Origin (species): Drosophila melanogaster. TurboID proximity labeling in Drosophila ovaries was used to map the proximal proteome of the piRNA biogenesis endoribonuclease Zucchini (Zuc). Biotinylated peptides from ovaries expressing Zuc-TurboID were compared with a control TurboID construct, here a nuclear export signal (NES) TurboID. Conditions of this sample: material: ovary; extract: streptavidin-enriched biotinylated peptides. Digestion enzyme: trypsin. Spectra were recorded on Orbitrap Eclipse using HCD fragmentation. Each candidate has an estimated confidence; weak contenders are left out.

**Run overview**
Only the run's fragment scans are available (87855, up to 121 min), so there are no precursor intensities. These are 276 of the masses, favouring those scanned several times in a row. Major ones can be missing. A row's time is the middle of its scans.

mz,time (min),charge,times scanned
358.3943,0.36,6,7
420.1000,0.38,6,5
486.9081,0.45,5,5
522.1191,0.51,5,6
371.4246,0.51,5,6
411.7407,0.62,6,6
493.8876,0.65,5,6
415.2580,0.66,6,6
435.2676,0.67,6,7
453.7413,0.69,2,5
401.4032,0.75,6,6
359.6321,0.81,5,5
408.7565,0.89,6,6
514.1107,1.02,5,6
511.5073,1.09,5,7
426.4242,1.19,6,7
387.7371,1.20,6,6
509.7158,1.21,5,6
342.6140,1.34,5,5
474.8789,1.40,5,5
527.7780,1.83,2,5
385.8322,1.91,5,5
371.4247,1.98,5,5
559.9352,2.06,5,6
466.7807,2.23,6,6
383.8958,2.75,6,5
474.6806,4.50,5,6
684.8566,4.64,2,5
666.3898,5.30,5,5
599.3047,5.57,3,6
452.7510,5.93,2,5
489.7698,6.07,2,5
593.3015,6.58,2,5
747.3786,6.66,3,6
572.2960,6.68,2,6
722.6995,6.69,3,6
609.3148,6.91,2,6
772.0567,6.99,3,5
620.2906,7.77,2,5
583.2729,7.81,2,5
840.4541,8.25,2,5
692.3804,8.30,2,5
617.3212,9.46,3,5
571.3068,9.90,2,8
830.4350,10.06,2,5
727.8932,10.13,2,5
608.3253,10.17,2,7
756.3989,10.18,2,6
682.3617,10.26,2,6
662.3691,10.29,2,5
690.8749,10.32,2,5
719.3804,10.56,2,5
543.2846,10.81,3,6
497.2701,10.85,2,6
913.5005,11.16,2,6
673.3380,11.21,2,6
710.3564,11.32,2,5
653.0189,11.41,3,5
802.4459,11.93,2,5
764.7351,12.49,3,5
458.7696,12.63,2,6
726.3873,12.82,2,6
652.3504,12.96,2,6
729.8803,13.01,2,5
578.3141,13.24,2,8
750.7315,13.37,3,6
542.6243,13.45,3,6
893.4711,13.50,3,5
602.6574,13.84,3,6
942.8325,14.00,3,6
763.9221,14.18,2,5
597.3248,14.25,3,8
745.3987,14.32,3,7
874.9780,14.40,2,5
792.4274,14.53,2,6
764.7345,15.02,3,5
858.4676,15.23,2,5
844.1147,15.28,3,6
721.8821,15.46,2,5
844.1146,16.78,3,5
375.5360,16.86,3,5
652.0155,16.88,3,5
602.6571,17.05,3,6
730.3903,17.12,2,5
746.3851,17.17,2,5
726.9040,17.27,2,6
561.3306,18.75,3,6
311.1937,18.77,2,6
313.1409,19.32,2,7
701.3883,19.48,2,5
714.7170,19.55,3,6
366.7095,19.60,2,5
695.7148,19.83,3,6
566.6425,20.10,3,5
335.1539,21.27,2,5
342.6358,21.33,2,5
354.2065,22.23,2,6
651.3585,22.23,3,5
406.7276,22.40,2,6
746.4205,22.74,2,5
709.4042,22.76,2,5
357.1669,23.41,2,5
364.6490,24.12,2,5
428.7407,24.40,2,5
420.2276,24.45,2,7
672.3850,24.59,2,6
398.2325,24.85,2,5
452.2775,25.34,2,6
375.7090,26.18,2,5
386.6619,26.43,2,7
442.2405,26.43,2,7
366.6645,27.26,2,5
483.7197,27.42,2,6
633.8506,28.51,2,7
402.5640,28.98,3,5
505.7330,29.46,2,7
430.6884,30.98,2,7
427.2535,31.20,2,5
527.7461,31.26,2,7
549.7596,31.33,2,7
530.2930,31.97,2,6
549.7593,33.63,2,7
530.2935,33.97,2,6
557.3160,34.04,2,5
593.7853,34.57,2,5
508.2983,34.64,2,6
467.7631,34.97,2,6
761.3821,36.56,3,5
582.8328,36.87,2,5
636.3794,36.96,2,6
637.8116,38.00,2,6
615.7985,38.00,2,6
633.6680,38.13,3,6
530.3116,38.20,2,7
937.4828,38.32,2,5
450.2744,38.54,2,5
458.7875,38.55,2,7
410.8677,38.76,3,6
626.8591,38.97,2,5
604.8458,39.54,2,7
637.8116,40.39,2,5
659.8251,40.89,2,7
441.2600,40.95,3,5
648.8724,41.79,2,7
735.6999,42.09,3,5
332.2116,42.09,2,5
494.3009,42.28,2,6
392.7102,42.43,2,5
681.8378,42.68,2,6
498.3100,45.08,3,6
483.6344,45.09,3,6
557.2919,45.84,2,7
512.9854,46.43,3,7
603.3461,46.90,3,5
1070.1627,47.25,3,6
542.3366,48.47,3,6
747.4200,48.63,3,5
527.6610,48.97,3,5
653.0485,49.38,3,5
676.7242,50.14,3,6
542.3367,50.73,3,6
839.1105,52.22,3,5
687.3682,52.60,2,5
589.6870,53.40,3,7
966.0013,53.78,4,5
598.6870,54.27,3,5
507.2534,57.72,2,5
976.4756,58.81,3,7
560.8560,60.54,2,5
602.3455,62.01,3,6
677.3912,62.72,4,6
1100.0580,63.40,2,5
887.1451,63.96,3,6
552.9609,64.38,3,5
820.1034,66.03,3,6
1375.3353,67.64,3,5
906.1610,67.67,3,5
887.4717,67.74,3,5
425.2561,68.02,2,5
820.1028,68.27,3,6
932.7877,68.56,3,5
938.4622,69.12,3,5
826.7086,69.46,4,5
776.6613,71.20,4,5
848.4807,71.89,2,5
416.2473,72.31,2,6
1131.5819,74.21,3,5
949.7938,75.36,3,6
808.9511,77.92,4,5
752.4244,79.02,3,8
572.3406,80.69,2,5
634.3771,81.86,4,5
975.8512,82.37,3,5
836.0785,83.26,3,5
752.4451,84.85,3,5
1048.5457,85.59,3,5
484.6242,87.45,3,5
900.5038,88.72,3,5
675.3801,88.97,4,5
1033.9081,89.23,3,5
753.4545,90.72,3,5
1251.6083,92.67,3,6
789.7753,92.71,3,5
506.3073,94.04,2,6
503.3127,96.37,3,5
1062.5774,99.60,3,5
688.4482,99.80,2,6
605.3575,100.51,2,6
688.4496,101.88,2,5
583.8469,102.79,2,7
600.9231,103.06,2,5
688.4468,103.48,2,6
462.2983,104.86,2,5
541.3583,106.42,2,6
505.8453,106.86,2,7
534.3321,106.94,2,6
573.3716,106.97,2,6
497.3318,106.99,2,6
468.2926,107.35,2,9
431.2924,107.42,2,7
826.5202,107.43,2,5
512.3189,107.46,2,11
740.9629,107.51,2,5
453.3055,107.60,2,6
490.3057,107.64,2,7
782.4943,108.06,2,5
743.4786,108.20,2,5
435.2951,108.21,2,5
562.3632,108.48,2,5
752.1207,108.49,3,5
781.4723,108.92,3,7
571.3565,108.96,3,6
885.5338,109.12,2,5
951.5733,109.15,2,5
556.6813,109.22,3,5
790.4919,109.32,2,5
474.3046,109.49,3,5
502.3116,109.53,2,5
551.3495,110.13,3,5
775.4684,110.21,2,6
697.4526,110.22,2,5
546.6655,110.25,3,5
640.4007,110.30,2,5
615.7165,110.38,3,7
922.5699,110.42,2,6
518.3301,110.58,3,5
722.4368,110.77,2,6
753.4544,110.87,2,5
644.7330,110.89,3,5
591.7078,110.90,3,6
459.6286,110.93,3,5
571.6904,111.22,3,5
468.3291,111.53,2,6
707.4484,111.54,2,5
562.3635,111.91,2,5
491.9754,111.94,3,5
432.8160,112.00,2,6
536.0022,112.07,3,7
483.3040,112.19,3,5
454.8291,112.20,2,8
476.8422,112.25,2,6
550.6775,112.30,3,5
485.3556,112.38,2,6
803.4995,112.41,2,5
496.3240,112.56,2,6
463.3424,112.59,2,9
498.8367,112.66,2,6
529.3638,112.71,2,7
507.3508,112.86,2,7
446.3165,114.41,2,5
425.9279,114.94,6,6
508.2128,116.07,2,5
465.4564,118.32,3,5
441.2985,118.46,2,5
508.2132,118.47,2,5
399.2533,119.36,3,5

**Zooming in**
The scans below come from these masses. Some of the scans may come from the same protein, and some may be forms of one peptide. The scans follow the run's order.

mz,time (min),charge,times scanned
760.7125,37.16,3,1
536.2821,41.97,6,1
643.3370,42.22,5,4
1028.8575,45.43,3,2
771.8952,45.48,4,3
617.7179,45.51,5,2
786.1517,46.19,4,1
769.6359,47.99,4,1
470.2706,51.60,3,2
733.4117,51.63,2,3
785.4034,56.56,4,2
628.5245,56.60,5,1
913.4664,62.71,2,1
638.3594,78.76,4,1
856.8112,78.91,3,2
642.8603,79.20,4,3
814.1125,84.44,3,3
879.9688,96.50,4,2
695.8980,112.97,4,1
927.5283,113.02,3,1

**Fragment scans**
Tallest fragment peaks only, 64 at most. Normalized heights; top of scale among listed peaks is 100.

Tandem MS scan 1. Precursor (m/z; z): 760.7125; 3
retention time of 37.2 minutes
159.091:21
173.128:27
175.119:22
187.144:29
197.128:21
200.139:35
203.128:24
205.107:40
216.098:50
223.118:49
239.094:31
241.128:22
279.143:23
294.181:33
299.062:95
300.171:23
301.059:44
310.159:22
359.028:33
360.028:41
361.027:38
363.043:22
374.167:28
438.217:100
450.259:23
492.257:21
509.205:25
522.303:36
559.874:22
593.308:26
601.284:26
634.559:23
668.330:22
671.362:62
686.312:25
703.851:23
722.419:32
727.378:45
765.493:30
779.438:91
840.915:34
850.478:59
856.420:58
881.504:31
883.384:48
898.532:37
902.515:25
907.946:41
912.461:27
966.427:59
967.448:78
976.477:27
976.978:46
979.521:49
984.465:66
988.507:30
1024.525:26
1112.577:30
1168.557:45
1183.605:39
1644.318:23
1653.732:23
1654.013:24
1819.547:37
Plausible peptides:
1. NTLHC[Carbamidomethyl]WATIAKQEGTGAFFK	high
Protein: ADP,ATP carrier protein (sesB, Q26365)
Peak identities:
- immonium W, 159.091
- b2, 216.098
- y2, 294.181
- b12-H2O++, 703.851
- y7, 727.378
- y8, 856.420
- b7, 883.384
- y16++, 907.946
- b8-H2O, 966.427
- y9-NH3, 967.448
- y17++, 976.477
- y17++ isotope, 976.978
- y9, 984.465
- y10, 1112.577
- b10, 1168.557
- y11, 1183.605

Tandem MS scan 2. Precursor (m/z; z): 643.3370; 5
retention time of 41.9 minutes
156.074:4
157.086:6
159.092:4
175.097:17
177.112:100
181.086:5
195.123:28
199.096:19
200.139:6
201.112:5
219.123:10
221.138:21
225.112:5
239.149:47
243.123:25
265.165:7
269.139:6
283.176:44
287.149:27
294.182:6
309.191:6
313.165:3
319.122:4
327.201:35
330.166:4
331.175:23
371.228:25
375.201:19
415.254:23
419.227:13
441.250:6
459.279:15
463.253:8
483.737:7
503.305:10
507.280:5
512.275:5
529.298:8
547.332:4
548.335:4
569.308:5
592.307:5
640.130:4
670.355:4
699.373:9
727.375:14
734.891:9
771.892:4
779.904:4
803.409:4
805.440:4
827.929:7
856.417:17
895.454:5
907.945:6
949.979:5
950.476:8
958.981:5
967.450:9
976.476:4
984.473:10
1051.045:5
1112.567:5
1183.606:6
Compared with scan 1, the neutral mass is about 932.53 Da heavier. The peaks in common include scan 1's y2, y7, y8, y9, y10, y11, y16++ and y17++.
Plausible peptides:
1. KATEVIYKNTLHC[Carbamidomethyl]WATIAKQEGTGAFFK	high
Protein: ADP,ATP carrier protein (sesB, Q26365)
Peak identities:
- immonium W, 159.092
- b2, 200.139
- b3-H2O, 283.176
- y2, 294.182
- internal TEV, 330.166
- y3, 441.250
- y9-H2O++, 483.737
- b5-NH3, 512.275
- b5, 529.298
- y5, 569.308
- y11++, 592.307
- y6, 670.355
- y13++, 699.373
- y7, 727.375
- y14++, 734.891
- b13++, 779.904
- y21+++, 803.409
- b7, 805.440
- y15++, 827.929
- y8, 856.417
- y23+++, 895.454
- y16++, 907.945
- b16-H2O++, 949.979
- b16-NH3++, 950.476
- b16++, 958.981
- y9-NH3, 967.450
- y17++, 976.476
- y9, 984.473
- b18++, 1051.045
- y10, 1112.567
- y11, 1183.606

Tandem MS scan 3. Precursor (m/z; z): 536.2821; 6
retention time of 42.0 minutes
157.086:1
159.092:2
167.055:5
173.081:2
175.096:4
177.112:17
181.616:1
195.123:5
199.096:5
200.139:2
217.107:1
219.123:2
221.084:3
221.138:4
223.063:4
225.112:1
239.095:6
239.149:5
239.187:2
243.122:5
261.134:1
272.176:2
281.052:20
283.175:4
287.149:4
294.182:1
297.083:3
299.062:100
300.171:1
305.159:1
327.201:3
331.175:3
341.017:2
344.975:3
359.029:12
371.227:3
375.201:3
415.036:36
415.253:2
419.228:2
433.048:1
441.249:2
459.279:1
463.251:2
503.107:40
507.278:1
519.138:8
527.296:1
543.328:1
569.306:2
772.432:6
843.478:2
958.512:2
Same neutral mass as scan 2, at another charge and at about the same time. The peaks in common include scan 2's b2, y2, y3 and y5.
Plausible peptides:
1. KATEVIYKNTLHC[Carbamidomethyl]WATIAKQEGTGAFFK	low
Protein: ADP,ATP carrier protein (sesB, Q26365), if the peptide is right
Peak identities:
- immonium W, 159.092
- b2, 200.139
- b3-H2O, 283.175
- y2, 294.182
- y3, 441.249
- y5, 569.306

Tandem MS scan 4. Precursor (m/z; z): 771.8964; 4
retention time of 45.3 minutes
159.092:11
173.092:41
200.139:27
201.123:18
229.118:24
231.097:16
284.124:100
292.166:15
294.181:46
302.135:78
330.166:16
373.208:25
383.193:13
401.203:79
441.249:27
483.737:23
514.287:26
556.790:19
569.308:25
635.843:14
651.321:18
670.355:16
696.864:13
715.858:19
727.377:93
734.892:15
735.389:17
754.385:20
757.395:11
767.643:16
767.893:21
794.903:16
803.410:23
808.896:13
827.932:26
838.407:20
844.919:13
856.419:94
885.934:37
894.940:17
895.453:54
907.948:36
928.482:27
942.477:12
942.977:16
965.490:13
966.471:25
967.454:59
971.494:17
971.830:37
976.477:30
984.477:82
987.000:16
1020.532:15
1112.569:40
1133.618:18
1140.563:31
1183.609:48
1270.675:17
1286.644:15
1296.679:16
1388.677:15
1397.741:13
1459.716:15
Compared with scan 2, the neutral mass is about 128.09 Da lighter. Shared peaks include that scan's y10, y11, y14++, y15++, y16++, y17++, y21+++ and y23+++. Moved by the same mass, divided by the ion's charge: that scan's b5 to 401.203 (b4 here), b13++ to 715.858 (b12++ here), b16++ to 894.940 (b15++ here), b18++ to 987.000 (b17++ here).
Plausible peptides:
1. ATEVIYKNTLHC[Carbamidomethyl]WATIAKQEGTGAFFK	high
Protein: ADP,ATP carrier protein (sesB, Q26365)
Peak identities:
- immonium W, 159.092
- b2, 173.092
- internal AK, 200.139
- internal EV-CO, 201.123
- internal EV, 229.118
- internal TE, 231.097
- b3-H2O, 284.124
- internal YK, 292.166
- y2, 294.181
- b3, 302.135
- internal TEV, 330.166
- a4, 373.208
- b4-H2O, 383.193
- b4, 401.203
- y3, 441.249
- y9-H2O++, 483.737
- b5, 514.287
- y10++, 556.790
- y5, 569.308
- b11++, 635.843
- y17+++, 651.321
- y6, 670.355
- b12++, 715.858
- y7, 727.377
- y14++, 734.892
- y14++ isotope, 735.389
- prec-NH3++++, 767.643
- prec-NH3++++ isotope, 767.893
- y21+++, 803.410
- b13++, 808.896
- y15++, 827.932
- y8-H2O, 838.407
- y8, 856.419
- b15-H2O++, 885.934
- b15++, 894.940
- y23+++, 895.453
- y16++, 907.948
- y24+++, 928.482
- b16-H2O++, 942.477
- b16-NH3++, 942.977
- y9-H2O, 966.471
- y9-NH3, 967.454
- y25+++, 971.494
- y25+++ isotope, 971.830
- y17++, 976.477
- y9, 984.477
- b17++, 987.000
- b9, 1020.532
- y10, 1112.569
- b10, 1133.618
- y20++, 1140.563
- y11, 1183.609
- b11, 1270.675
- y13, 1397.741

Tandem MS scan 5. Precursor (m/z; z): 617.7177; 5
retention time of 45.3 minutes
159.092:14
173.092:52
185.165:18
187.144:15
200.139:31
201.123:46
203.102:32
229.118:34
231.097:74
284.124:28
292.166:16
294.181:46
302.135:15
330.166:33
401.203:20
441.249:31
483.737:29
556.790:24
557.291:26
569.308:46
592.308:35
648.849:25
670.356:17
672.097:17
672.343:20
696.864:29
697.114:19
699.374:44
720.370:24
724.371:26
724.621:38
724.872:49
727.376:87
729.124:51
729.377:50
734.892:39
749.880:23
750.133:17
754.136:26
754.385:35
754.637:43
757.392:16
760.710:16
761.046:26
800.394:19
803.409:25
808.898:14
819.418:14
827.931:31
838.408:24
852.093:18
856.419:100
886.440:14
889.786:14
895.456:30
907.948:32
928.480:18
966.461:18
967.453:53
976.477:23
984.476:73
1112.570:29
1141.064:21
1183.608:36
Same neutral mass as scan 4, in a different charge state and at about the same time. The peaks in common include that scan's y11, y14++, y15++, y16++, y17++, y21+++, y23+++ and y24+++.
Plausible peptides:
1. ATEVIYKNTLHC[Carbamidomethyl]WATIAKQEGTGAFFK	high
Protein: ADP,ATP carrier protein (sesB, Q26365)
Peak identities:
- immonium W, 159.092
- b2, 173.092
- internal AK, 200.139
- internal EV-CO, 201.123
- internal TE-CO, 203.102
- internal EV, 229.118
- internal TE, 231.097
- b3-H2O, 284.124
- internal YK, 292.166
- y2, 294.181
- b3, 302.135
- internal TEV, 330.166
- b4, 401.203
- y3, 441.249
- y9-H2O++, 483.737
- y10++, 556.790
- y10++ isotope, 557.291
- y5, 569.308
- y11++, 592.308
- y12++, 648.849
- y6, 670.356
- y13++, 699.374
- y7, 727.376
- y14++, 734.892
- y20+++, 760.710
- y20+++ isotope, 761.046
- y21+++, 803.409
- b13++, 808.898
- y15-NH3++, 819.418
- y15++, 827.931
- y8-H2O, 838.408
- y8, 856.419
- y23+++, 895.456
- y16++, 907.948
- y24+++, 928.480
- y9-H2O, 966.461
- y9-NH3, 967.453
- y17++, 976.477
- y9, 984.476
- y10, 1112.570
- y11, 1183.608

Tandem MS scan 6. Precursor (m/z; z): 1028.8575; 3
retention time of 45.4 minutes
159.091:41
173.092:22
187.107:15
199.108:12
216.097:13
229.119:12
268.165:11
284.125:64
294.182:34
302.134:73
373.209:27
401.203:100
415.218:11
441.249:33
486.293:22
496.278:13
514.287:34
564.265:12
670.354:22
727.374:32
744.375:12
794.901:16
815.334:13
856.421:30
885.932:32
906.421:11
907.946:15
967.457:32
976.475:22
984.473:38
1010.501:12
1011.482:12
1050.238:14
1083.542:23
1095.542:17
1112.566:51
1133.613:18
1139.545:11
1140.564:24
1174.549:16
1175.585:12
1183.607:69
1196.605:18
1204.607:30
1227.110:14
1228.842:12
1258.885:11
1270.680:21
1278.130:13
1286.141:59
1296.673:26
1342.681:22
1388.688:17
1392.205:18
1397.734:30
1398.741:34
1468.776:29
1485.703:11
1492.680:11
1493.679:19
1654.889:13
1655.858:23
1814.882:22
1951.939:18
The same neutral mass as scan 5, in a different charge state and at about the same time. The peaks in common include that scan's y6, y7, y8, y9, y10, y11, y16++ and y17++.
Plausible peptides:
1. ATEVIYKNTLHC[Carbamidomethyl]WATIAKQEGTGAFFK	high
Protein: ADP,ATP carrier protein (sesB, Q26365)
Peak identities:
- immonium W, 159.091
- b2, 173.092
- internal NT, 216.097
- internal EV, 229.119
- b3-H2O, 284.125
- y2, 294.182
- b3, 302.134
- a4, 373.209
- b4, 401.203
- y3, 441.249
- a5, 486.293
- b5-H2O, 496.278
- b5, 514.287
- y6, 670.354
- y7, 727.374
- y8, 856.421
- b15-H2O++, 885.932
- y16++, 907.946
- y9-NH3, 967.457
- y17++, 976.475
- y9, 984.473
- y19++, 1083.542
- y10-NH3, 1095.542
- y10, 1112.566
- b10, 1133.613
- y20++, 1140.564
- y11, 1183.607
- y21++, 1204.607
- b11, 1270.680
- b23-H2O++, 1278.130
- y22++, 1286.141
- y23++, 1342.681
- y24++, 1392.205
- y13, 1397.734
- y13 isotope, 1398.741
- y14, 1468.776
- y16, 1814.882
- y17, 1951.939

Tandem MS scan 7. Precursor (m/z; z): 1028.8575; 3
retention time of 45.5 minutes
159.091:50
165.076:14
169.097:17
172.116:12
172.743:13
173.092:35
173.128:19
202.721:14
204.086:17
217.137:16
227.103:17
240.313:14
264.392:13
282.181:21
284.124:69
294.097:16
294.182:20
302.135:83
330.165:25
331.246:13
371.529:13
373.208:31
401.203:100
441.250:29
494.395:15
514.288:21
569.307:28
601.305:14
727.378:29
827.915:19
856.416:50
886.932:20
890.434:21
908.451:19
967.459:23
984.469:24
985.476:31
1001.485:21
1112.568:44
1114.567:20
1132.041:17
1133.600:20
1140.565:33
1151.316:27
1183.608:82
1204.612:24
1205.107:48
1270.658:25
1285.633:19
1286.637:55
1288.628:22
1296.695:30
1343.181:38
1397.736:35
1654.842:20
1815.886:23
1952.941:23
The same precursor as scan 6 and at about the same time. Recurring here: scan 6's y7, y8, y9, y10, y11, y13, y20++ and y21++.
Plausible peptides:
1. ATEVIYKNTLHC[Carbamidomethyl]WATIAKQEGTGAFFK	high
Protein: ADP,ATP carrier protein (sesB, Q26365)
Peak identities:
- immonium W, 159.091
- b2, 173.092
- b3-H2O, 284.124
- y2, 294.182
- b3, 302.135
- internal TEV, 330.165
- a4, 373.208
- b4, 401.203
- y3, 441.250
- b5, 514.288
- y5, 569.307
- y7, 727.378
- y8, 856.416
- y9-NH3, 967.459
- y9, 984.469
- y10, 1112.568
- y20-NH3++, 1132.041
- y20++, 1140.565
- y11, 1183.608
- y21++, 1204.612
- y21++ isotope, 1205.107
- y12, 1296.695
- y13, 1397.736
- y15, 1654.842

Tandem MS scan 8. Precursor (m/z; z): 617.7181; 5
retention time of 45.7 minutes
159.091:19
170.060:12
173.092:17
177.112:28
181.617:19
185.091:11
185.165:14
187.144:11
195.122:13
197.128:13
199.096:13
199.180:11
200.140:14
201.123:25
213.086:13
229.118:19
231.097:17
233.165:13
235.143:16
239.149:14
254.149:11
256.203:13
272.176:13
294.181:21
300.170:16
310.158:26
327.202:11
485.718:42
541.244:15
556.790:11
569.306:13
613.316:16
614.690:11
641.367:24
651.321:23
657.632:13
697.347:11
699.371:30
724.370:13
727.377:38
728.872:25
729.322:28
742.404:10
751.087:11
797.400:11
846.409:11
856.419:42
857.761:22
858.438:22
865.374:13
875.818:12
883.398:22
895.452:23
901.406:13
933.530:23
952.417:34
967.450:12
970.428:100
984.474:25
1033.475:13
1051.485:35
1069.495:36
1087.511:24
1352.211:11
The same precursor as scan 5 and at about the same time. Recurring here: scan 5's y2, y5, y7, y8, y9, y10++, y13++ and y23+++.
Plausible peptides:
1. ATEVIYKNTLHC[Carbamidomethyl]WATIAKQEGTGAFFK	fairly high
Protein: ADP,ATP carrier protein (sesB, Q26365)
Peak identities:
- immonium W, 159.091
- b2, 173.092
- y2, 294.181
- y10++, 556.790
- y5, 569.306
- y17+++, 651.321
- y13++, 699.371
- y7, 727.377
- y8, 856.419
- y22+++, 857.761
- b23+++, 858.438
- y23+++, 895.452
- y9-NH3, 967.450
- y9, 984.474

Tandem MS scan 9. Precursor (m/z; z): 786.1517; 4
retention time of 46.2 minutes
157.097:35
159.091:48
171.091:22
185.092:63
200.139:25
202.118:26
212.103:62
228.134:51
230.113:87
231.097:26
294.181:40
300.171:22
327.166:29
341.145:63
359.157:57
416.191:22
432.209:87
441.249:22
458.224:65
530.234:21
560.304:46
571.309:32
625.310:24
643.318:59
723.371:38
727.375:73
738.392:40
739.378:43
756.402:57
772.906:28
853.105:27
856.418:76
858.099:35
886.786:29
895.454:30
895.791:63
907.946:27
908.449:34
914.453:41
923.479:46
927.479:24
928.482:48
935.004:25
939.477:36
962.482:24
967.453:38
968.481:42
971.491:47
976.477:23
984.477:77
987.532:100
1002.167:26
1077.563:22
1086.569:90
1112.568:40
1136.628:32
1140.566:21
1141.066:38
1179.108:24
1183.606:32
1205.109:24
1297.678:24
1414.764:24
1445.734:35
Compared with scan 4, the neutral mass is about 57.02 Da heavier. Shared peaks include scan 4's y10, y11, y16++, y17++, y20++, y23+++, y24+++ and y25+++. Moved by the same mass: that scan's b2 to 230.113, b3 to 359.157, b4 to 458.224, b5 to 571.309, b9 to 1077.563.
Plausible peptides:
1. [Carbamidomethyl]-ATEVIYKNTLHC[Carbamidomethyl]WATIAKQEGTGAFFK	medium
Protein: ADP,ATP carrier protein (sesB, Q26365), if the peptide is right
Peak identities:
- immonium W, 159.091
- internal AK, 200.139
- a2, 202.118
- b2-H2O, 212.103
- b2, 230.113
- internal TE, 231.097
- y2, 294.181
- y6-NH3++, 327.166
- b3-H2O, 341.145
- b3, 359.157
- y3, 441.249
- b4, 458.224
- b5, 571.309
- y7, 727.375
- y8, 856.418
- y23+++, 895.454
- y23+++ isotope, 895.791
- y16++, 907.946
- y16++ isotope, 908.449
- b15-H2O++, 914.453
- y24+++, 928.482
- y9-NH3, 967.453
- y25+++, 971.491
- y17++, 976.477
- y9, 984.477
- b9, 1077.563
- y10, 1112.568
- y20++, 1140.566
- y20++ isotope, 1141.066
- y11, 1183.606

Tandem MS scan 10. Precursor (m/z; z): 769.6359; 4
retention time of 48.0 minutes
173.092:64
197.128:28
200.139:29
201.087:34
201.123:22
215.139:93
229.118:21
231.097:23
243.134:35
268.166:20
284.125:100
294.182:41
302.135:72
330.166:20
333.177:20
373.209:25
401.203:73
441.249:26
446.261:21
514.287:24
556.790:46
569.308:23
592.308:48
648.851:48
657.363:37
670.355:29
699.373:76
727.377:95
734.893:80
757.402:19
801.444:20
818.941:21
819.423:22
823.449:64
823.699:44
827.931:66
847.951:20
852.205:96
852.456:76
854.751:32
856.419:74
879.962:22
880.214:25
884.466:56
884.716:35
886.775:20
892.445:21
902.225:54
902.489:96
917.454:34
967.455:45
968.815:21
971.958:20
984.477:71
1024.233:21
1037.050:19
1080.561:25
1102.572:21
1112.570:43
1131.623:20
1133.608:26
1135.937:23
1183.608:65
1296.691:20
Relative to scan 6, this peptide measures about 9.04 Da lighter. Recurring here: scan 6's y2, y3, y6, y7, y8, y9, y10 and y11. Moved by the same mass, divided by the ion's charge: that scan's y17++ to 971.958.
Plausible peptides:
1. ATEVIYKNTLHC[Trioxidation]WATIAKQEGTGAFFK	fairly high
Protein: ADP,ATP carrier protein (sesB, Q26365)
Peak identities:
- b2, 173.092
- internal TL-H2O, 197.128
- internal AK, 200.139
- internal EV-CO, 201.123
- internal TL, 215.139
- internal EV, 229.118
- internal TE, 231.097
- b3-H2O, 284.125
- y2, 294.182
- b3, 302.135
- internal TEV, 330.166
- a4, 373.209
- b4, 401.203
- y3, 441.249
- b5, 514.287
- y10++, 556.790
- y5, 569.308
- y11++, 592.308
- y12++, 648.851
- y6, 670.355
- y13++, 699.373
- y7, 727.377
- y14++, 734.893
- y15-NH3++, 819.423
- y15++, 827.931
- y22+++, 854.751
- y8, 856.419
- y23+++, 892.445
- y9-NH3, 967.455
- y17++, 971.958
- y9, 984.477
- y10, 1112.570
- y11, 1183.608
- y12, 1296.691

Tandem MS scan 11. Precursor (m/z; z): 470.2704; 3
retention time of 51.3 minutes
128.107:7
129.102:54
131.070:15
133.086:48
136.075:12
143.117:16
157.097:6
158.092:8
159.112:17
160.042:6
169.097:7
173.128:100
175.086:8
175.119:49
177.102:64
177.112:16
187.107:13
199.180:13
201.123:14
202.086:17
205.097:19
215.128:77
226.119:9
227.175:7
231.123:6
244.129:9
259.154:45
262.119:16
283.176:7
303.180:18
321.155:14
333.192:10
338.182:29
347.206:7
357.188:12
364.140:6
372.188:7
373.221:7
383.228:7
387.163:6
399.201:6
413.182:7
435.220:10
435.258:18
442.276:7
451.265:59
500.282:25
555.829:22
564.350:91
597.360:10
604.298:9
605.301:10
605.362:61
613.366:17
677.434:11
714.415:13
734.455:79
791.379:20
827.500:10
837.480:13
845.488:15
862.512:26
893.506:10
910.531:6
Plausible peptides:
1. GFGVSVQGIIIYR	high
Protein: ADP,ATP carrier protein (sesB, Q26365)
Peak identities:
- immonium Y, 136.075
- y1-NH3, 158.092
- y1, 175.119
- a2, 177.102
- b2, 205.097
- internal GVS-H2O, 226.119
- internal GVS, 244.129
- b3, 262.119
- y2-NH3, 321.155
- y2, 338.182
- internal SVQG, 372.188
- y3, 451.265
- y4, 564.350
- y5, 677.434
- y6, 734.455
- y7-NH3, 845.488
- y7, 862.512

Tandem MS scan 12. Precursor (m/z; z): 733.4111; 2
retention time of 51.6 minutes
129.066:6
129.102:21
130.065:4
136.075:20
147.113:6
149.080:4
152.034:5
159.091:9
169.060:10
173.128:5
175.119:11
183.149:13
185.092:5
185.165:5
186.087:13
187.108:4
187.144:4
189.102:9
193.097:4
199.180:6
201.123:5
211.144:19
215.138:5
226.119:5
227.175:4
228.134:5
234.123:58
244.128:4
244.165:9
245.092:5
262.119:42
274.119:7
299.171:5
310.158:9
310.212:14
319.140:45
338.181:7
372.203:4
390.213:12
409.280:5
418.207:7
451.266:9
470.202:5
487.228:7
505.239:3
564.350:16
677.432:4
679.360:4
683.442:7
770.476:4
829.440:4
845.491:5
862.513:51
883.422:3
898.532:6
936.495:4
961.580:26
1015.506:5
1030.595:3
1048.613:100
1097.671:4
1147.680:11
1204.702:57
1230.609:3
Relative to scan 11, this peptide measures about 57.02 Da heavier. Recurring here: scan 11's y1, y2, y3, y4, y5 and y7. Shifted by that mass: that scan's b2 to 262.119, b3 to 319.140.
Plausible peptides:
1. [Carbamidomethyl]-GFGVSVQGIIIYR	low
Protein: ADP,ATP carrier protein (sesB, Q26365), if the peptide is right
Peak identities:
- immonium Y, 136.075
- y1, 175.119
- internal QG, 186.087
- internal VS, 187.108
- internal II-CO, 199.180
- internal GVS-H2O, 226.119
- internal II, 227.175
- internal VQ, 228.134
- a2, 234.123
- internal GVS, 244.128
- b2, 262.119
- internal QGI, 299.171
- b3, 319.140
- y2, 338.181
- a4, 390.213
- b4, 418.207
- y3, 451.266
- b5-H2O, 487.228
- b5, 505.239
- y4, 564.350
- y5, 677.432
- y7-NH3, 845.491
- y7, 862.513
- y8, 961.580
- y9-H2O, 1030.595
- y9, 1048.613
- y10, 1147.680
- y11, 1204.702

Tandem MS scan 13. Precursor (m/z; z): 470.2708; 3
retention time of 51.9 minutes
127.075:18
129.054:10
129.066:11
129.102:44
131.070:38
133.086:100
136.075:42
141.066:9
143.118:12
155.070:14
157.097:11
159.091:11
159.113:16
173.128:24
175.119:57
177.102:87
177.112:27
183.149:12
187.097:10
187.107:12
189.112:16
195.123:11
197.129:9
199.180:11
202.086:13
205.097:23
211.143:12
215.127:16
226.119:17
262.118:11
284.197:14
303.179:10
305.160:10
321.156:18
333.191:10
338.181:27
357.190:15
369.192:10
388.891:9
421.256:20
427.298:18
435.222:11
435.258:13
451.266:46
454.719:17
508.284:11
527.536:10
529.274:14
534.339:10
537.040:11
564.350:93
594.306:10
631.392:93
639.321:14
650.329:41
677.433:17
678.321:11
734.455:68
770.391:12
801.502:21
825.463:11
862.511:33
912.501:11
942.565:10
The same precursor as scan 11. Shared peaks include that scan's b3, y1, y2, y3, y4, y5, y6 and y7.
Plausible peptides:
1. GFGVSVQGIIIYR	high
Protein: ADP,ATP carrier protein (sesB, Q26365)
Peak identities:
- immonium Y, 136.075
- y1, 175.119
- a2, 177.102
- b2, 205.097
- b3, 262.118
- internal GII, 284.197
- y2-NH3, 321.156
- y2, 338.181
- y3, 451.266
- b6-H2O, 529.274
- y4, 564.350
- y5, 677.433
- y6, 734.455
- y7, 862.511

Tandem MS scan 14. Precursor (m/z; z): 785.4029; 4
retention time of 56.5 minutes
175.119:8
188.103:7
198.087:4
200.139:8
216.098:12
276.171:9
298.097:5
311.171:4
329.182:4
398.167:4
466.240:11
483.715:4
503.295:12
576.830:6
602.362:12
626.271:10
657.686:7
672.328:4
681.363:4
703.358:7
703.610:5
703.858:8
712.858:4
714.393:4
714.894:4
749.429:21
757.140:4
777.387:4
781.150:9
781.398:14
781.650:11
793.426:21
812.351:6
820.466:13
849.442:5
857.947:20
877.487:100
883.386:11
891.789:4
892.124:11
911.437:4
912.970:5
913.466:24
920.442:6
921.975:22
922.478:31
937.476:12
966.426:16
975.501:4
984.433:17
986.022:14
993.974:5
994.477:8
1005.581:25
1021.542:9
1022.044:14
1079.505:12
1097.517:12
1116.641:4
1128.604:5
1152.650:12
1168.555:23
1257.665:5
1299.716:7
Relative to scan 1, this peptide measures about 858.47 Da heavier. Shared peaks include that scan's b2, b7 and b10. Shifted by that mass: that scan's y2 to 1152.650 (y10 here).
Plausible peptides:
1. NTLHC[Carbamidomethyl]WATIAKQEGTGAFFKGAFSNILR	high
Protein: ADP,ATP carrier protein (sesB, Q26365)
Peak identities:
- y1, 175.119
- a2, 188.103
- b2-H2O, 198.087
- internal AK, 200.139
- b2, 216.098
- internal FK, 276.171
- internal HC[Carbamidomethyl], 298.097
- b3-H2O, 311.171
- b3, 329.182
- b6-NH3++, 398.167
- b4, 466.240
- b8-H2O++, 483.715
- y9++, 503.295
- y10++, 576.830
- y5, 602.362
- b5, 626.271
- y18+++, 657.686
- y19+++, 681.363
- y25++++, 703.358
- y25++++ isotope, 703.610
- b12-H2O++, 703.858
- b12++, 712.858
- y13++, 714.393
- y13++ isotope, 714.894
- y6, 749.429
- prec-NH3++++, 781.150
- prec-NH3++++ isotope, 781.398
- prec-NH3++++ 2nd isotope, 781.650
- y15++, 793.426
- b6, 812.351
- y7, 820.466
- y16-NH3++, 849.442
- y16++, 857.947
- y8, 877.487
- b7, 883.386
- y24+++, 891.789
- y24+++ isotope, 892.124
- b17-H2O++, 911.437
- y17-H2O++, 912.970
- y17-NH3++, 913.466
- b17++, 920.442
- y17++, 921.975
- y17++ isotope, 922.478
- y25+++, 937.476
- b8-H2O, 966.426
- b8, 984.433
- y18++, 986.022
- b18++, 993.974
- b18++ isotope, 994.477
- y9, 1005.581
- y19++, 1021.542
- y19++ isotope, 1022.044
- b9-H2O, 1079.505
- b9, 1097.517
- y21++, 1128.604
- y10, 1152.650
- b10, 1168.555
- y11, 1299.716

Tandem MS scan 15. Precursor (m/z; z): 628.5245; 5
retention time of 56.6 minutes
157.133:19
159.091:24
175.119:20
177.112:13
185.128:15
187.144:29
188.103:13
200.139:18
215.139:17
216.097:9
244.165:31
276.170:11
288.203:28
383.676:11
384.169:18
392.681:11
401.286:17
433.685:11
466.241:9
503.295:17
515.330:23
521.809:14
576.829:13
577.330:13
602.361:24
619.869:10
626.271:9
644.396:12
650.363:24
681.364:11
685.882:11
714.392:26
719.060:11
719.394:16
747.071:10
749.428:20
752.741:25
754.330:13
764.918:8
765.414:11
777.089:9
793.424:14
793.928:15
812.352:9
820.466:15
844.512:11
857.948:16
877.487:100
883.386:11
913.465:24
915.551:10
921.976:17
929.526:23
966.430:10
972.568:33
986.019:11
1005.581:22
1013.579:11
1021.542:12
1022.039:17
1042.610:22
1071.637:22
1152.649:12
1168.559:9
Same neutral mass as scan 14, at another charge and at about the same time. Recurring here: that scan's y10++, y13++, y15++, y16++, y17++, y18++, y19++ and y19+++.
Plausible peptides:
1. NTLHC[Carbamidomethyl]WATIAKQEGTGAFFKGAFSNILR	high
Protein: ADP,ATP carrier protein (sesB, Q26365)
Peak identities:
- immonium W, 159.091
- y1, 175.119
- internal TL-CO, 187.144
- a2, 188.103
- internal AK, 200.139
- internal TL, 215.139
- b2, 216.097
- internal FK, 276.170
- y2, 288.203
- y3, 401.286
- b7-NH3++, 433.685
- b4, 466.241
- y9++, 503.295
- y4, 515.330
- y10++, 576.829
- y10++ isotope, 577.330
- y5, 602.361
- b5, 626.271
- y11++, 650.363
- y19+++, 681.364
- y12++, 685.882
- y13++, 714.392
- y20+++, 719.060
- y20+++ isotope, 719.394
- y6, 749.428
- y21+++, 752.741
- y14++, 764.918
- y14++ isotope, 765.414
- y15++, 793.424
- y15++ isotope, 793.928
- b6, 812.352
- y7, 820.466
- y16++, 857.948
- y8, 877.487
- b7, 883.386
- y17-NH3++, 913.465
- y17++, 921.976
- b8-H2O, 966.430
- y18++, 986.019
- y9, 1005.581
- y19++, 1021.542
- y19++ isotope, 1022.039
- y10, 1152.649
- b10, 1168.559
Probable second peptide in the scan: AIVGASLAEILAK, 2+, precursor 628.38. Ions: b2 185.128, y6 644.396, y8 844.512, y9 915.551, y10 972.568, y11 1071.637

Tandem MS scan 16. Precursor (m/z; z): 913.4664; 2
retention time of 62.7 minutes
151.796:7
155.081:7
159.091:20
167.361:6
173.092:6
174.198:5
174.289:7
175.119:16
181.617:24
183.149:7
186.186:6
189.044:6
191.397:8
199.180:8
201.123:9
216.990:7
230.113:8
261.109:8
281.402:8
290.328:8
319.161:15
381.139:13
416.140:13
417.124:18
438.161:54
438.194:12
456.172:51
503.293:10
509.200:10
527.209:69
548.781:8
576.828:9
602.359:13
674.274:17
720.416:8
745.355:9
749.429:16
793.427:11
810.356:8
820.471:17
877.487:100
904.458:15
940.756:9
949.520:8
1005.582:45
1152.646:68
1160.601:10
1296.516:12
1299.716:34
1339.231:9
Against scan 14, the neutral mass is about 1312.66 Da lighter. The peaks in common include scan 14's y7, y8, y9, y9++, y10, y10++, y11 and y15++.
Plausible peptides:
1. [Gln->pyro-Glu]-QEGTGAFFKGAFSNILR	high
Protein: ADP,ATP carrier protein (sesB, Q26365)
Peak identities:
- y1, 175.119
- internal TGA, 230.113
- b4-H2O, 381.139
- b5-H2O, 438.161
- b5, 456.172
- y9++, 503.293
- b6-H2O, 509.200
- b6, 527.209
- y10++, 576.828
- y5, 602.359
- b7, 674.274
- y6, 749.429
- y15++, 793.427
- y7, 820.471
- y8, 877.487
- prec-H2O++, 904.458
- y9, 1005.582
- y10, 1152.646
- y11, 1299.716

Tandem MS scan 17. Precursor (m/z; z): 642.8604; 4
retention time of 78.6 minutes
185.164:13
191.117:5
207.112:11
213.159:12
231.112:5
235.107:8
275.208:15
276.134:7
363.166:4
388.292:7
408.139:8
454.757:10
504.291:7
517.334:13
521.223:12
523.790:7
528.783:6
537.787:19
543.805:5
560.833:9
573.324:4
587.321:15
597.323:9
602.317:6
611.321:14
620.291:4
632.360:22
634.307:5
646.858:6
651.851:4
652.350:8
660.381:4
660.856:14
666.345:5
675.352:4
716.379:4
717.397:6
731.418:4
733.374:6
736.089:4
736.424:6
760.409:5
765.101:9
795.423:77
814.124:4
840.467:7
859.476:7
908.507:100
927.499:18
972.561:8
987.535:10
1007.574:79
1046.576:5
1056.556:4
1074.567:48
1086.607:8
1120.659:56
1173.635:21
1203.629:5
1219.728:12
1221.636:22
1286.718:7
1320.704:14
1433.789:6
Plausible peptides:
1. GAFSNILRGTGGAFVLVLYDEIKK	high
Protein: ADP,ATP carrier protein (sesB, Q26365)
Peak identities:
- internal VL-CO, 185.164
- internal FS-CO, 207.112
- internal VL, 213.159
- internal FS, 235.107
- y2, 275.208
- b3, 276.134
- b4, 363.166
- y3, 388.292
- internal YDE, 408.139
- y7++, 454.757
- y8++, 504.291
- y4, 517.334
- internal LYDE, 521.223
- b11-H2O++, 528.783
- b11++, 537.787
- y9++, 560.833
- y5, 632.360
- y18+++, 660.381
- b14-H2O++, 666.345
- b14++, 675.352
- y20+++, 736.089
- y20+++ isotope, 736.424
- y21+++, 765.101
- y6, 795.423
- y22+++, 814.124
- b8, 859.476
- y7, 908.507
- y8, 1007.574
- a11, 1046.576
- b11-H2O, 1056.556
- b11, 1074.567
- y9, 1120.659
- y10, 1219.728

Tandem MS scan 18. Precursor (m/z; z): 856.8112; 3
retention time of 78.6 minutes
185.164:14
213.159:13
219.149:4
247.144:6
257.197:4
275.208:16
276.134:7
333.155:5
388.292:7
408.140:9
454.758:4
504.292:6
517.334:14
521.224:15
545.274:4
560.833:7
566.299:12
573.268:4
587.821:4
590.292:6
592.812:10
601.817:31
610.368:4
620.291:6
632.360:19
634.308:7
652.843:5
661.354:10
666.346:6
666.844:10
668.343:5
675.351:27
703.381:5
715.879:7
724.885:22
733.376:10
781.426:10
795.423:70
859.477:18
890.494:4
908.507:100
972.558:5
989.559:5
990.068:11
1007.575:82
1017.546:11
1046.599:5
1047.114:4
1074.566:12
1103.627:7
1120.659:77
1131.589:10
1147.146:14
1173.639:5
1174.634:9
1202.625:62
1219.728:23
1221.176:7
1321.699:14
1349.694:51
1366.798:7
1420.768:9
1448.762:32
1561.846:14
Same neutral mass as scan 17, in a different charge state and at about the same time. Recurring here: scan 17's y6, y7, y7++, y8, y8++, y9, y9++ and y10.
Plausible peptides:
1. GAFSNILRGTGGAFVLVLYDEIKK	high
Protein: ADP,ATP carrier protein (sesB, Q26365)
Peak identities:
- internal VL-CO, 185.164
- internal VL, 213.159
- internal FV-CO, 219.149
- internal FV, 247.144
- y2-H2O, 257.197
- y2, 275.208
- b3, 276.134
- internal GGAF, 333.155
- y3, 388.292
- internal YDE, 408.140
- y7++, 454.758
- y8++, 504.292
- y4, 517.334
- internal LYDE, 521.224
- y9++, 560.833
- b12++, 566.299
- b6-NH3, 573.268
- b6, 590.292
- b13-H2O++, 592.812
- b13++, 601.817
- y10++, 610.368
- y5, 632.360
- b14-H2O++, 666.346
- b14++, 675.351
- b7, 703.381
- b15-H2O++, 715.879
- b15++, 724.885
- b16++, 781.426
- y6, 795.423
- b8, 859.477
- y7-H2O, 890.494
- y7, 908.507
- y8-H2O, 989.559
- y18++, 990.068
- y8, 1007.575
- b10, 1017.546
- b11, 1074.566
- y20++, 1103.627
- y9, 1120.659
- b12, 1131.589
- y21++, 1147.146
- a13, 1174.634
- b13, 1202.625
- y10, 1219.728
- a14, 1321.699
- b14, 1349.694
- y11, 1366.798
- a15, 1420.768
- b15, 1448.762
- b16, 1561.846

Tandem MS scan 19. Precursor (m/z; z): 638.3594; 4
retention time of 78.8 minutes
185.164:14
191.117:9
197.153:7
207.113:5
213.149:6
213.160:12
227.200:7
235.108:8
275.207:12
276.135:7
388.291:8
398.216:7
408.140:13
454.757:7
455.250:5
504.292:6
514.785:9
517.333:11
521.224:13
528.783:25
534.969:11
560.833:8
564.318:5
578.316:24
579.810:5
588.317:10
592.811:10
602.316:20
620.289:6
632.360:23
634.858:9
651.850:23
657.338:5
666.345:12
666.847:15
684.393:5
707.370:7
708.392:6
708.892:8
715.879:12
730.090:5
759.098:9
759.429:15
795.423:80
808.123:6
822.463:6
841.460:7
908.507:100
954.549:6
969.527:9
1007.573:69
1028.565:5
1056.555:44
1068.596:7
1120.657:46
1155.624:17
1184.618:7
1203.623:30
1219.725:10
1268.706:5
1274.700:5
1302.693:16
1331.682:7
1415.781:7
Relative to scan 18, the neutral mass is about 18.00 Da lighter. Shared peaks include scan 18's y6, y7, y7++, y8, y8++, y9, y9++ and y10. Shifted by that mass, divided by the ion's charge: that scan's b8 to 841.460, b11 to 1056.555, b13 to 1184.618, b13++ to 592.811, b14 to 1331.682.
Plausible peptides:
1. GAFS[Dehydrated]NILRGTGGAFVLVLYDEIKK	low
2. GAFSNILRGT[Dehydrated]GGAFVLVLYDEIKK	very low
Protein: ADP,ATP carrier protein (sesB, Q26365)
Peak identities (first sequence):
- internal VL-CO, 185.164
- internal VL, 213.160
- y2, 275.207
- b3, 276.135
- y3, 388.291
- y6++, 398.216
- internal YDE, 408.140
- y7++, 454.757
- y8++, 504.292
- y4, 517.333
- internal LYDE, 521.224
- b11++, 528.783
- y9++, 560.833
- b13++, 592.811
- y5, 632.360
- b14-H2O++, 657.338
- b14++, 666.345
- b14++ isotope, 666.847
- b15-NH3++, 707.370
- b15++, 715.879
- y21+++, 759.098
- y21+++ isotope, 759.429
- y6, 795.423
- y22+++, 808.123
- b8, 841.460
- y7, 908.507
- y8, 1007.573
- a11, 1028.565
- b11, 1056.555
- y9, 1120.657
- b13, 1184.618
- y10, 1219.725
- b14, 1331.682

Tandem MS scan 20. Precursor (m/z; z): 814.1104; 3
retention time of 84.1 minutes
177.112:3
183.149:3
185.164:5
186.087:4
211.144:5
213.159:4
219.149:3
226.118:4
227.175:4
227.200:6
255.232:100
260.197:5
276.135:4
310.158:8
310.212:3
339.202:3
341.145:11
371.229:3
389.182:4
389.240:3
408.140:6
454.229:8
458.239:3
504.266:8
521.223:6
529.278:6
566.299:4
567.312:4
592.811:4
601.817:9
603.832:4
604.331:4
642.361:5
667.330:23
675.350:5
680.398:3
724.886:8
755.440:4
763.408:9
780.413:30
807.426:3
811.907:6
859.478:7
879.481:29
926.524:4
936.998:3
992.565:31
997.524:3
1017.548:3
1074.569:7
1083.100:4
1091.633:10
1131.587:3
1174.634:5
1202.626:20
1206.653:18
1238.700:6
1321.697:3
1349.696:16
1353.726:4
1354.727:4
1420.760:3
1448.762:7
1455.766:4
Against scan 18, the neutral mass is about 128.10 Da lighter. Recurring here: scan 18's b12, b12++, b13, b13++, b14, b14++, b15 and b15++. Shifted by that mass: scan 18's y3 to 260.197 (y2 here), y4 to 389.240 (y3 here), y5 to 504.266 (y4 here), y6 to 667.330 (y5 here), y7 to 780.413 (y6 here).
Plausible peptides:
1. GAFSNILRGTGGAFVLVLYDEIK	high
Protein: ADP,ATP carrier protein (sesB, Q26365)
Peak identities:
- internal VL-CO, 185.164
- internal GGA, 186.087
- internal VL, 213.159
- internal IL, 227.175
- y2, 260.197
- b3, 276.135
- y3-H2O, 371.229
- y3, 389.240
- internal YDE, 408.140
- y4, 504.266
- internal LYDE, 521.223
- b11-NH3++, 529.278
- b12++, 566.299
- b13-H2O++, 592.811
- b13++, 601.817
- y5, 667.330
- b14++, 675.350
- b15++, 724.886
- y6, 780.413
- b8, 859.478
- y7, 879.481
- y8, 992.565
- b10, 1017.548
- b11, 1074.569
- y20++, 1083.100
- y9, 1091.633
- b12, 1131.587
- a13, 1174.634
- b13, 1202.626
- y10, 1238.700
- a14, 1321.697
- b14, 1349.696
- a15, 1420.760
- b15, 1448.762

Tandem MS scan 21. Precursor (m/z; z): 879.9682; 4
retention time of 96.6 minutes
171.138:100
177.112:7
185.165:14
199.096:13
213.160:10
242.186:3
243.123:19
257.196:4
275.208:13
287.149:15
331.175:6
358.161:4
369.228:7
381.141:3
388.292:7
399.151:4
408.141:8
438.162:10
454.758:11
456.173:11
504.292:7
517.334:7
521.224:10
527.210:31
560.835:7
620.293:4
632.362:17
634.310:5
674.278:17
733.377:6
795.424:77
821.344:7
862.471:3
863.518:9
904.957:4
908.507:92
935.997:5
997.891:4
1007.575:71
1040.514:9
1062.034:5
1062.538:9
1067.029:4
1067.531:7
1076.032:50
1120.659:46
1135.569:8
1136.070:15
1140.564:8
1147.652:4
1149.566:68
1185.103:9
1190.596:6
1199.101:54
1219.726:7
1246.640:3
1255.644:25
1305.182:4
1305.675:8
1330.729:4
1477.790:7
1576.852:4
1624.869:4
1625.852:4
Against scan 16, this peptide measures about 1690.93 Da heavier. Recurring here: scan 16's b5, b6 and b7.
Plausible peptides:
1. [Gln->pyro-Glu]-QEGTGAFFKGAFSNILRGTGGAFVLVLYDEIKK	high
Protein: ADP,ATP carrier protein (sesB, Q26365)
Peak identities:
- internal VL-CO, 185.165
- internal VL, 213.160
- internal IK, 242.186
- y2-H2O, 257.196
- y2, 275.208
- internal DEI, 358.161
- b4-H2O, 381.141
- y3, 388.292
- b4, 399.151
- internal YDE, 408.141
- b5-H2O, 438.162
- y7++, 454.758
- b5, 456.173
- y8++, 504.292
- y4, 517.334
- internal LYDE, 521.224
- b6, 527.210
- y9++, 560.835
- y5, 632.362
- b7, 674.278
- y6, 795.424
- b8, 821.344
- y7, 908.507
- y8, 1007.575
- b21++, 1040.514
- b22-H2O++, 1067.029
- b22-H2O++ isotope, 1067.531
- b22++, 1076.032
- y9, 1120.659
- b23-H2O++, 1140.564
- b23++, 1149.566
- b24-NH3++, 1190.596
- b24++, 1199.101
- y10, 1219.726
- b25-H2O++, 1246.640
- b25++, 1255.644
- b26++, 1305.182
- b26++ isotope, 1305.675

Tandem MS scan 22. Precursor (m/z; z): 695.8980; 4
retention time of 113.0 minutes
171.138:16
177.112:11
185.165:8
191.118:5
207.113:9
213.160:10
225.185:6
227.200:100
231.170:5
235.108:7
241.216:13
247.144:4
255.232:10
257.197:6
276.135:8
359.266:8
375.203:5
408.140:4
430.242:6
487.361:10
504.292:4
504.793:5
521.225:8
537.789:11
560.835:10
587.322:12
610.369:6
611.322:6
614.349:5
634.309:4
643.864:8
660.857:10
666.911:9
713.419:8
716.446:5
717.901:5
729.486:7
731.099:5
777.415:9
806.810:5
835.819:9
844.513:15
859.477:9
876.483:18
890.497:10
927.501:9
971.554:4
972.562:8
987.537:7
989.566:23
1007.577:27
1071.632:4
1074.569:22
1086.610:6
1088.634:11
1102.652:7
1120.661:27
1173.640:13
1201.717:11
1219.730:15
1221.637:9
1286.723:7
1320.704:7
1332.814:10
Against scan 17, this peptide measures about 212.15 Da heavier. The peaks in common include scan 17's b3, b8, b11 and b11++. Moved by the same mass: scan 17's y2 to 487.361 (y4 here), y4 to 729.486 (y6 here), y5 to 844.513 (y7 here), y6 to 1007.577 (y8 here), y7 to 1120.661 (y9 here).
Plausible peptides:
1. GAFSNILRGTGGAFVLVLYDEIKKVL	high
Protein: ADP,ATP carrier protein (sesB, Q26365)
Peak identities:
- internal FS-CO, 207.113
- y2-H2O, 213.160
- y2, 231.170
- internal FS, 235.108
- internal FV, 247.144
- internal KK, 257.197
- b3, 276.135
- y3, 359.266
- internal GAFV, 375.203
- internal YDE, 408.140
- b8++, 430.242
- y4, 487.361
- y8++, 504.292
- y8++ isotope, 504.793
- internal LYDE, 521.225
- b11++, 537.789
- y9++, 560.835
- y10++, 610.369
- y11++, 666.911
- y12++, 716.446
- y6, 729.486
- y20+++, 731.099
- y22+++, 806.810
- y23+++, 835.819
- y7, 844.513
- b8, 859.477
- y8-H2O, 989.566
- y8, 1007.577
- b11, 1074.569
- y9-H2O, 1102.652
- y9, 1120.661
- y10-H2O, 1201.717
- y10, 1219.730
- y11, 1332.814

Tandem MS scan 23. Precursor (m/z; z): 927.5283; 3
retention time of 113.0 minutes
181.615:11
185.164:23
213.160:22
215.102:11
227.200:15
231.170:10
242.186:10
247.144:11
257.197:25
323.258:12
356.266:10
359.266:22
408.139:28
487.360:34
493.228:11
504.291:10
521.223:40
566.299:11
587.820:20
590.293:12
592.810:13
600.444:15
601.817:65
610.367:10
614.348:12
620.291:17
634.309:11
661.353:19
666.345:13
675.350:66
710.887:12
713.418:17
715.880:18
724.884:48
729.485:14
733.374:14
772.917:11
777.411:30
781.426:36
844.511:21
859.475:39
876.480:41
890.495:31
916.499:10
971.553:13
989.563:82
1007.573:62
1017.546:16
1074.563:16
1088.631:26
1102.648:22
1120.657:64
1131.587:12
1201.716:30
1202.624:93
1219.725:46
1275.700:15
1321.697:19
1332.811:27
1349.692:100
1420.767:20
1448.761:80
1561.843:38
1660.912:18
Same neutral mass as scan 22, in a different charge state and at about the same time. Shared peaks include that scan's y6, y7, y8, y8++, y9, y10, y10++ and y11.
Plausible peptides:
1. GAFSNILRGTGGAFVLVLYDEIKKVL	high
Protein: ADP,ATP carrier protein (sesB, Q26365)
Peak identities:
- y2-H2O, 213.160
- y2, 231.170
- internal IK, 242.186
- internal FV, 247.144
- internal KK, 257.197
- internal KKV, 356.266
- y3, 359.266
- internal YDE, 408.139
- y4, 487.360
- y8++, 504.291
- internal LYDE, 521.223
- b12++, 566.299
- b6, 590.293
- b13-H2O++, 592.810
- y5, 600.444
- b13++, 601.817
- y10++, 610.367
- b14-H2O++, 666.345
- b14++, 675.350
- b15-H2O++, 715.880
- b15++, 724.884
- y6, 729.485
- b16-NH3++, 772.917
- b16++, 781.426
- y7, 844.511
- b8, 859.475
- b9, 916.499
- y8-H2O, 989.563
- y8, 1007.573
- b10, 1017.546
- b11, 1074.563
- y9-H2O, 1102.648
- y9, 1120.657
- b12, 1131.587
- y10-H2O, 1201.716
- b13, 1202.624
- y10, 1219.725
- b24++, 1275.700
- a14, 1321.697
- y11, 1332.811
- b14, 1349.692
- a15, 1420.767
- b15, 1448.761
- b16, 1561.843
- b17, 1660.912

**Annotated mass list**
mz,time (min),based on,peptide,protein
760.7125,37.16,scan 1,NTLHC[Carbamidomethyl]WATIAKQEGTGAFFK,sesB
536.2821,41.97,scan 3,KATEVIYKNTLHC[Carbamidomethyl]WATIAKQEGTGAFFK (uncertain),"sesB, if the peptide is right"
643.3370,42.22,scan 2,KATEVIYKNTLHC[Carbamidomethyl]WATIAKQEGTGAFFK,sesB
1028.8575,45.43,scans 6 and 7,ATEVIYKNTLHC[Carbamidomethyl]WATIAKQEGTGAFFK,sesB
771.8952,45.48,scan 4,ATEVIYKNTLHC[Carbamidomethyl]WATIAKQEGTGAFFK,sesB
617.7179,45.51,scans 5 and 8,ATEVIYKNTLHC[Carbamidomethyl]WATIAKQEGTGAFFK,sesB
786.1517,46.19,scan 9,[Carbamidomethyl]-ATEVIYKNTLHC[Carbamidomethyl]WATIAKQEGTGAFFK (uncertain),"sesB, if the peptide is right"
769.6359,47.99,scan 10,ATEVIYKNTLHC[Trioxidation]WATIAKQEGTGAFFK,sesB
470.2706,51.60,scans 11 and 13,GFGVSVQGIIIYR,sesB
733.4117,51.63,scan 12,[Carbamidomethyl]-GFGVSVQGIIIYR (uncertain),"sesB, if the peptide is right"
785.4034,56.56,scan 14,NTLHC[Carbamidomethyl]WATIAKQEGTGAFFKGAFSNILR,sesB
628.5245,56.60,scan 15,NTLHC[Carbamidomethyl]WATIAKQEGTGAFFKGAFSNILR,sesB
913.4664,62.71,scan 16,[Gln->pyro-Glu]-QEGTGAFFKGAFSNILR,sesB
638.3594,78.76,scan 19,GAFS[Dehydrated]NILRGTGGAFVLVLYDEIKK (site uncertain),sesB
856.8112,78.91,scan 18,GAFSNILRGTGGAFVLVLYDEIKK,sesB
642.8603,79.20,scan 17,GAFSNILRGTGGAFVLVLYDEIKK,sesB
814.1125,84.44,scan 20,GAFSNILRGTGGAFVLVLYDEIK,sesB
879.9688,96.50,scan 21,[Gln->pyro-Glu]-QEGTGAFFKGAFSNILRGTGGAFVLVLYDEIKK,sesB
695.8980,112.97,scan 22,GAFSNILRGTGGAFVLVLYDEIKKVL,sesB
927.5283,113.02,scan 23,GAFSNILRGTGGAFVLVLYDEIKKVL,sesB

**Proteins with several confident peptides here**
- Scans 1, 2, 4, 5, 6, 7, 8, 10, 11, 13, 14, 15, 16, 17, 18, 19, 20, 21, 22 and 23: 10 peptides of ADP,ATP carrier protein (sesB, Q26365). These scans cover residues 190-202 and 259-312 of its 312 residues. Scans 3, 9 and 12 may belong here too.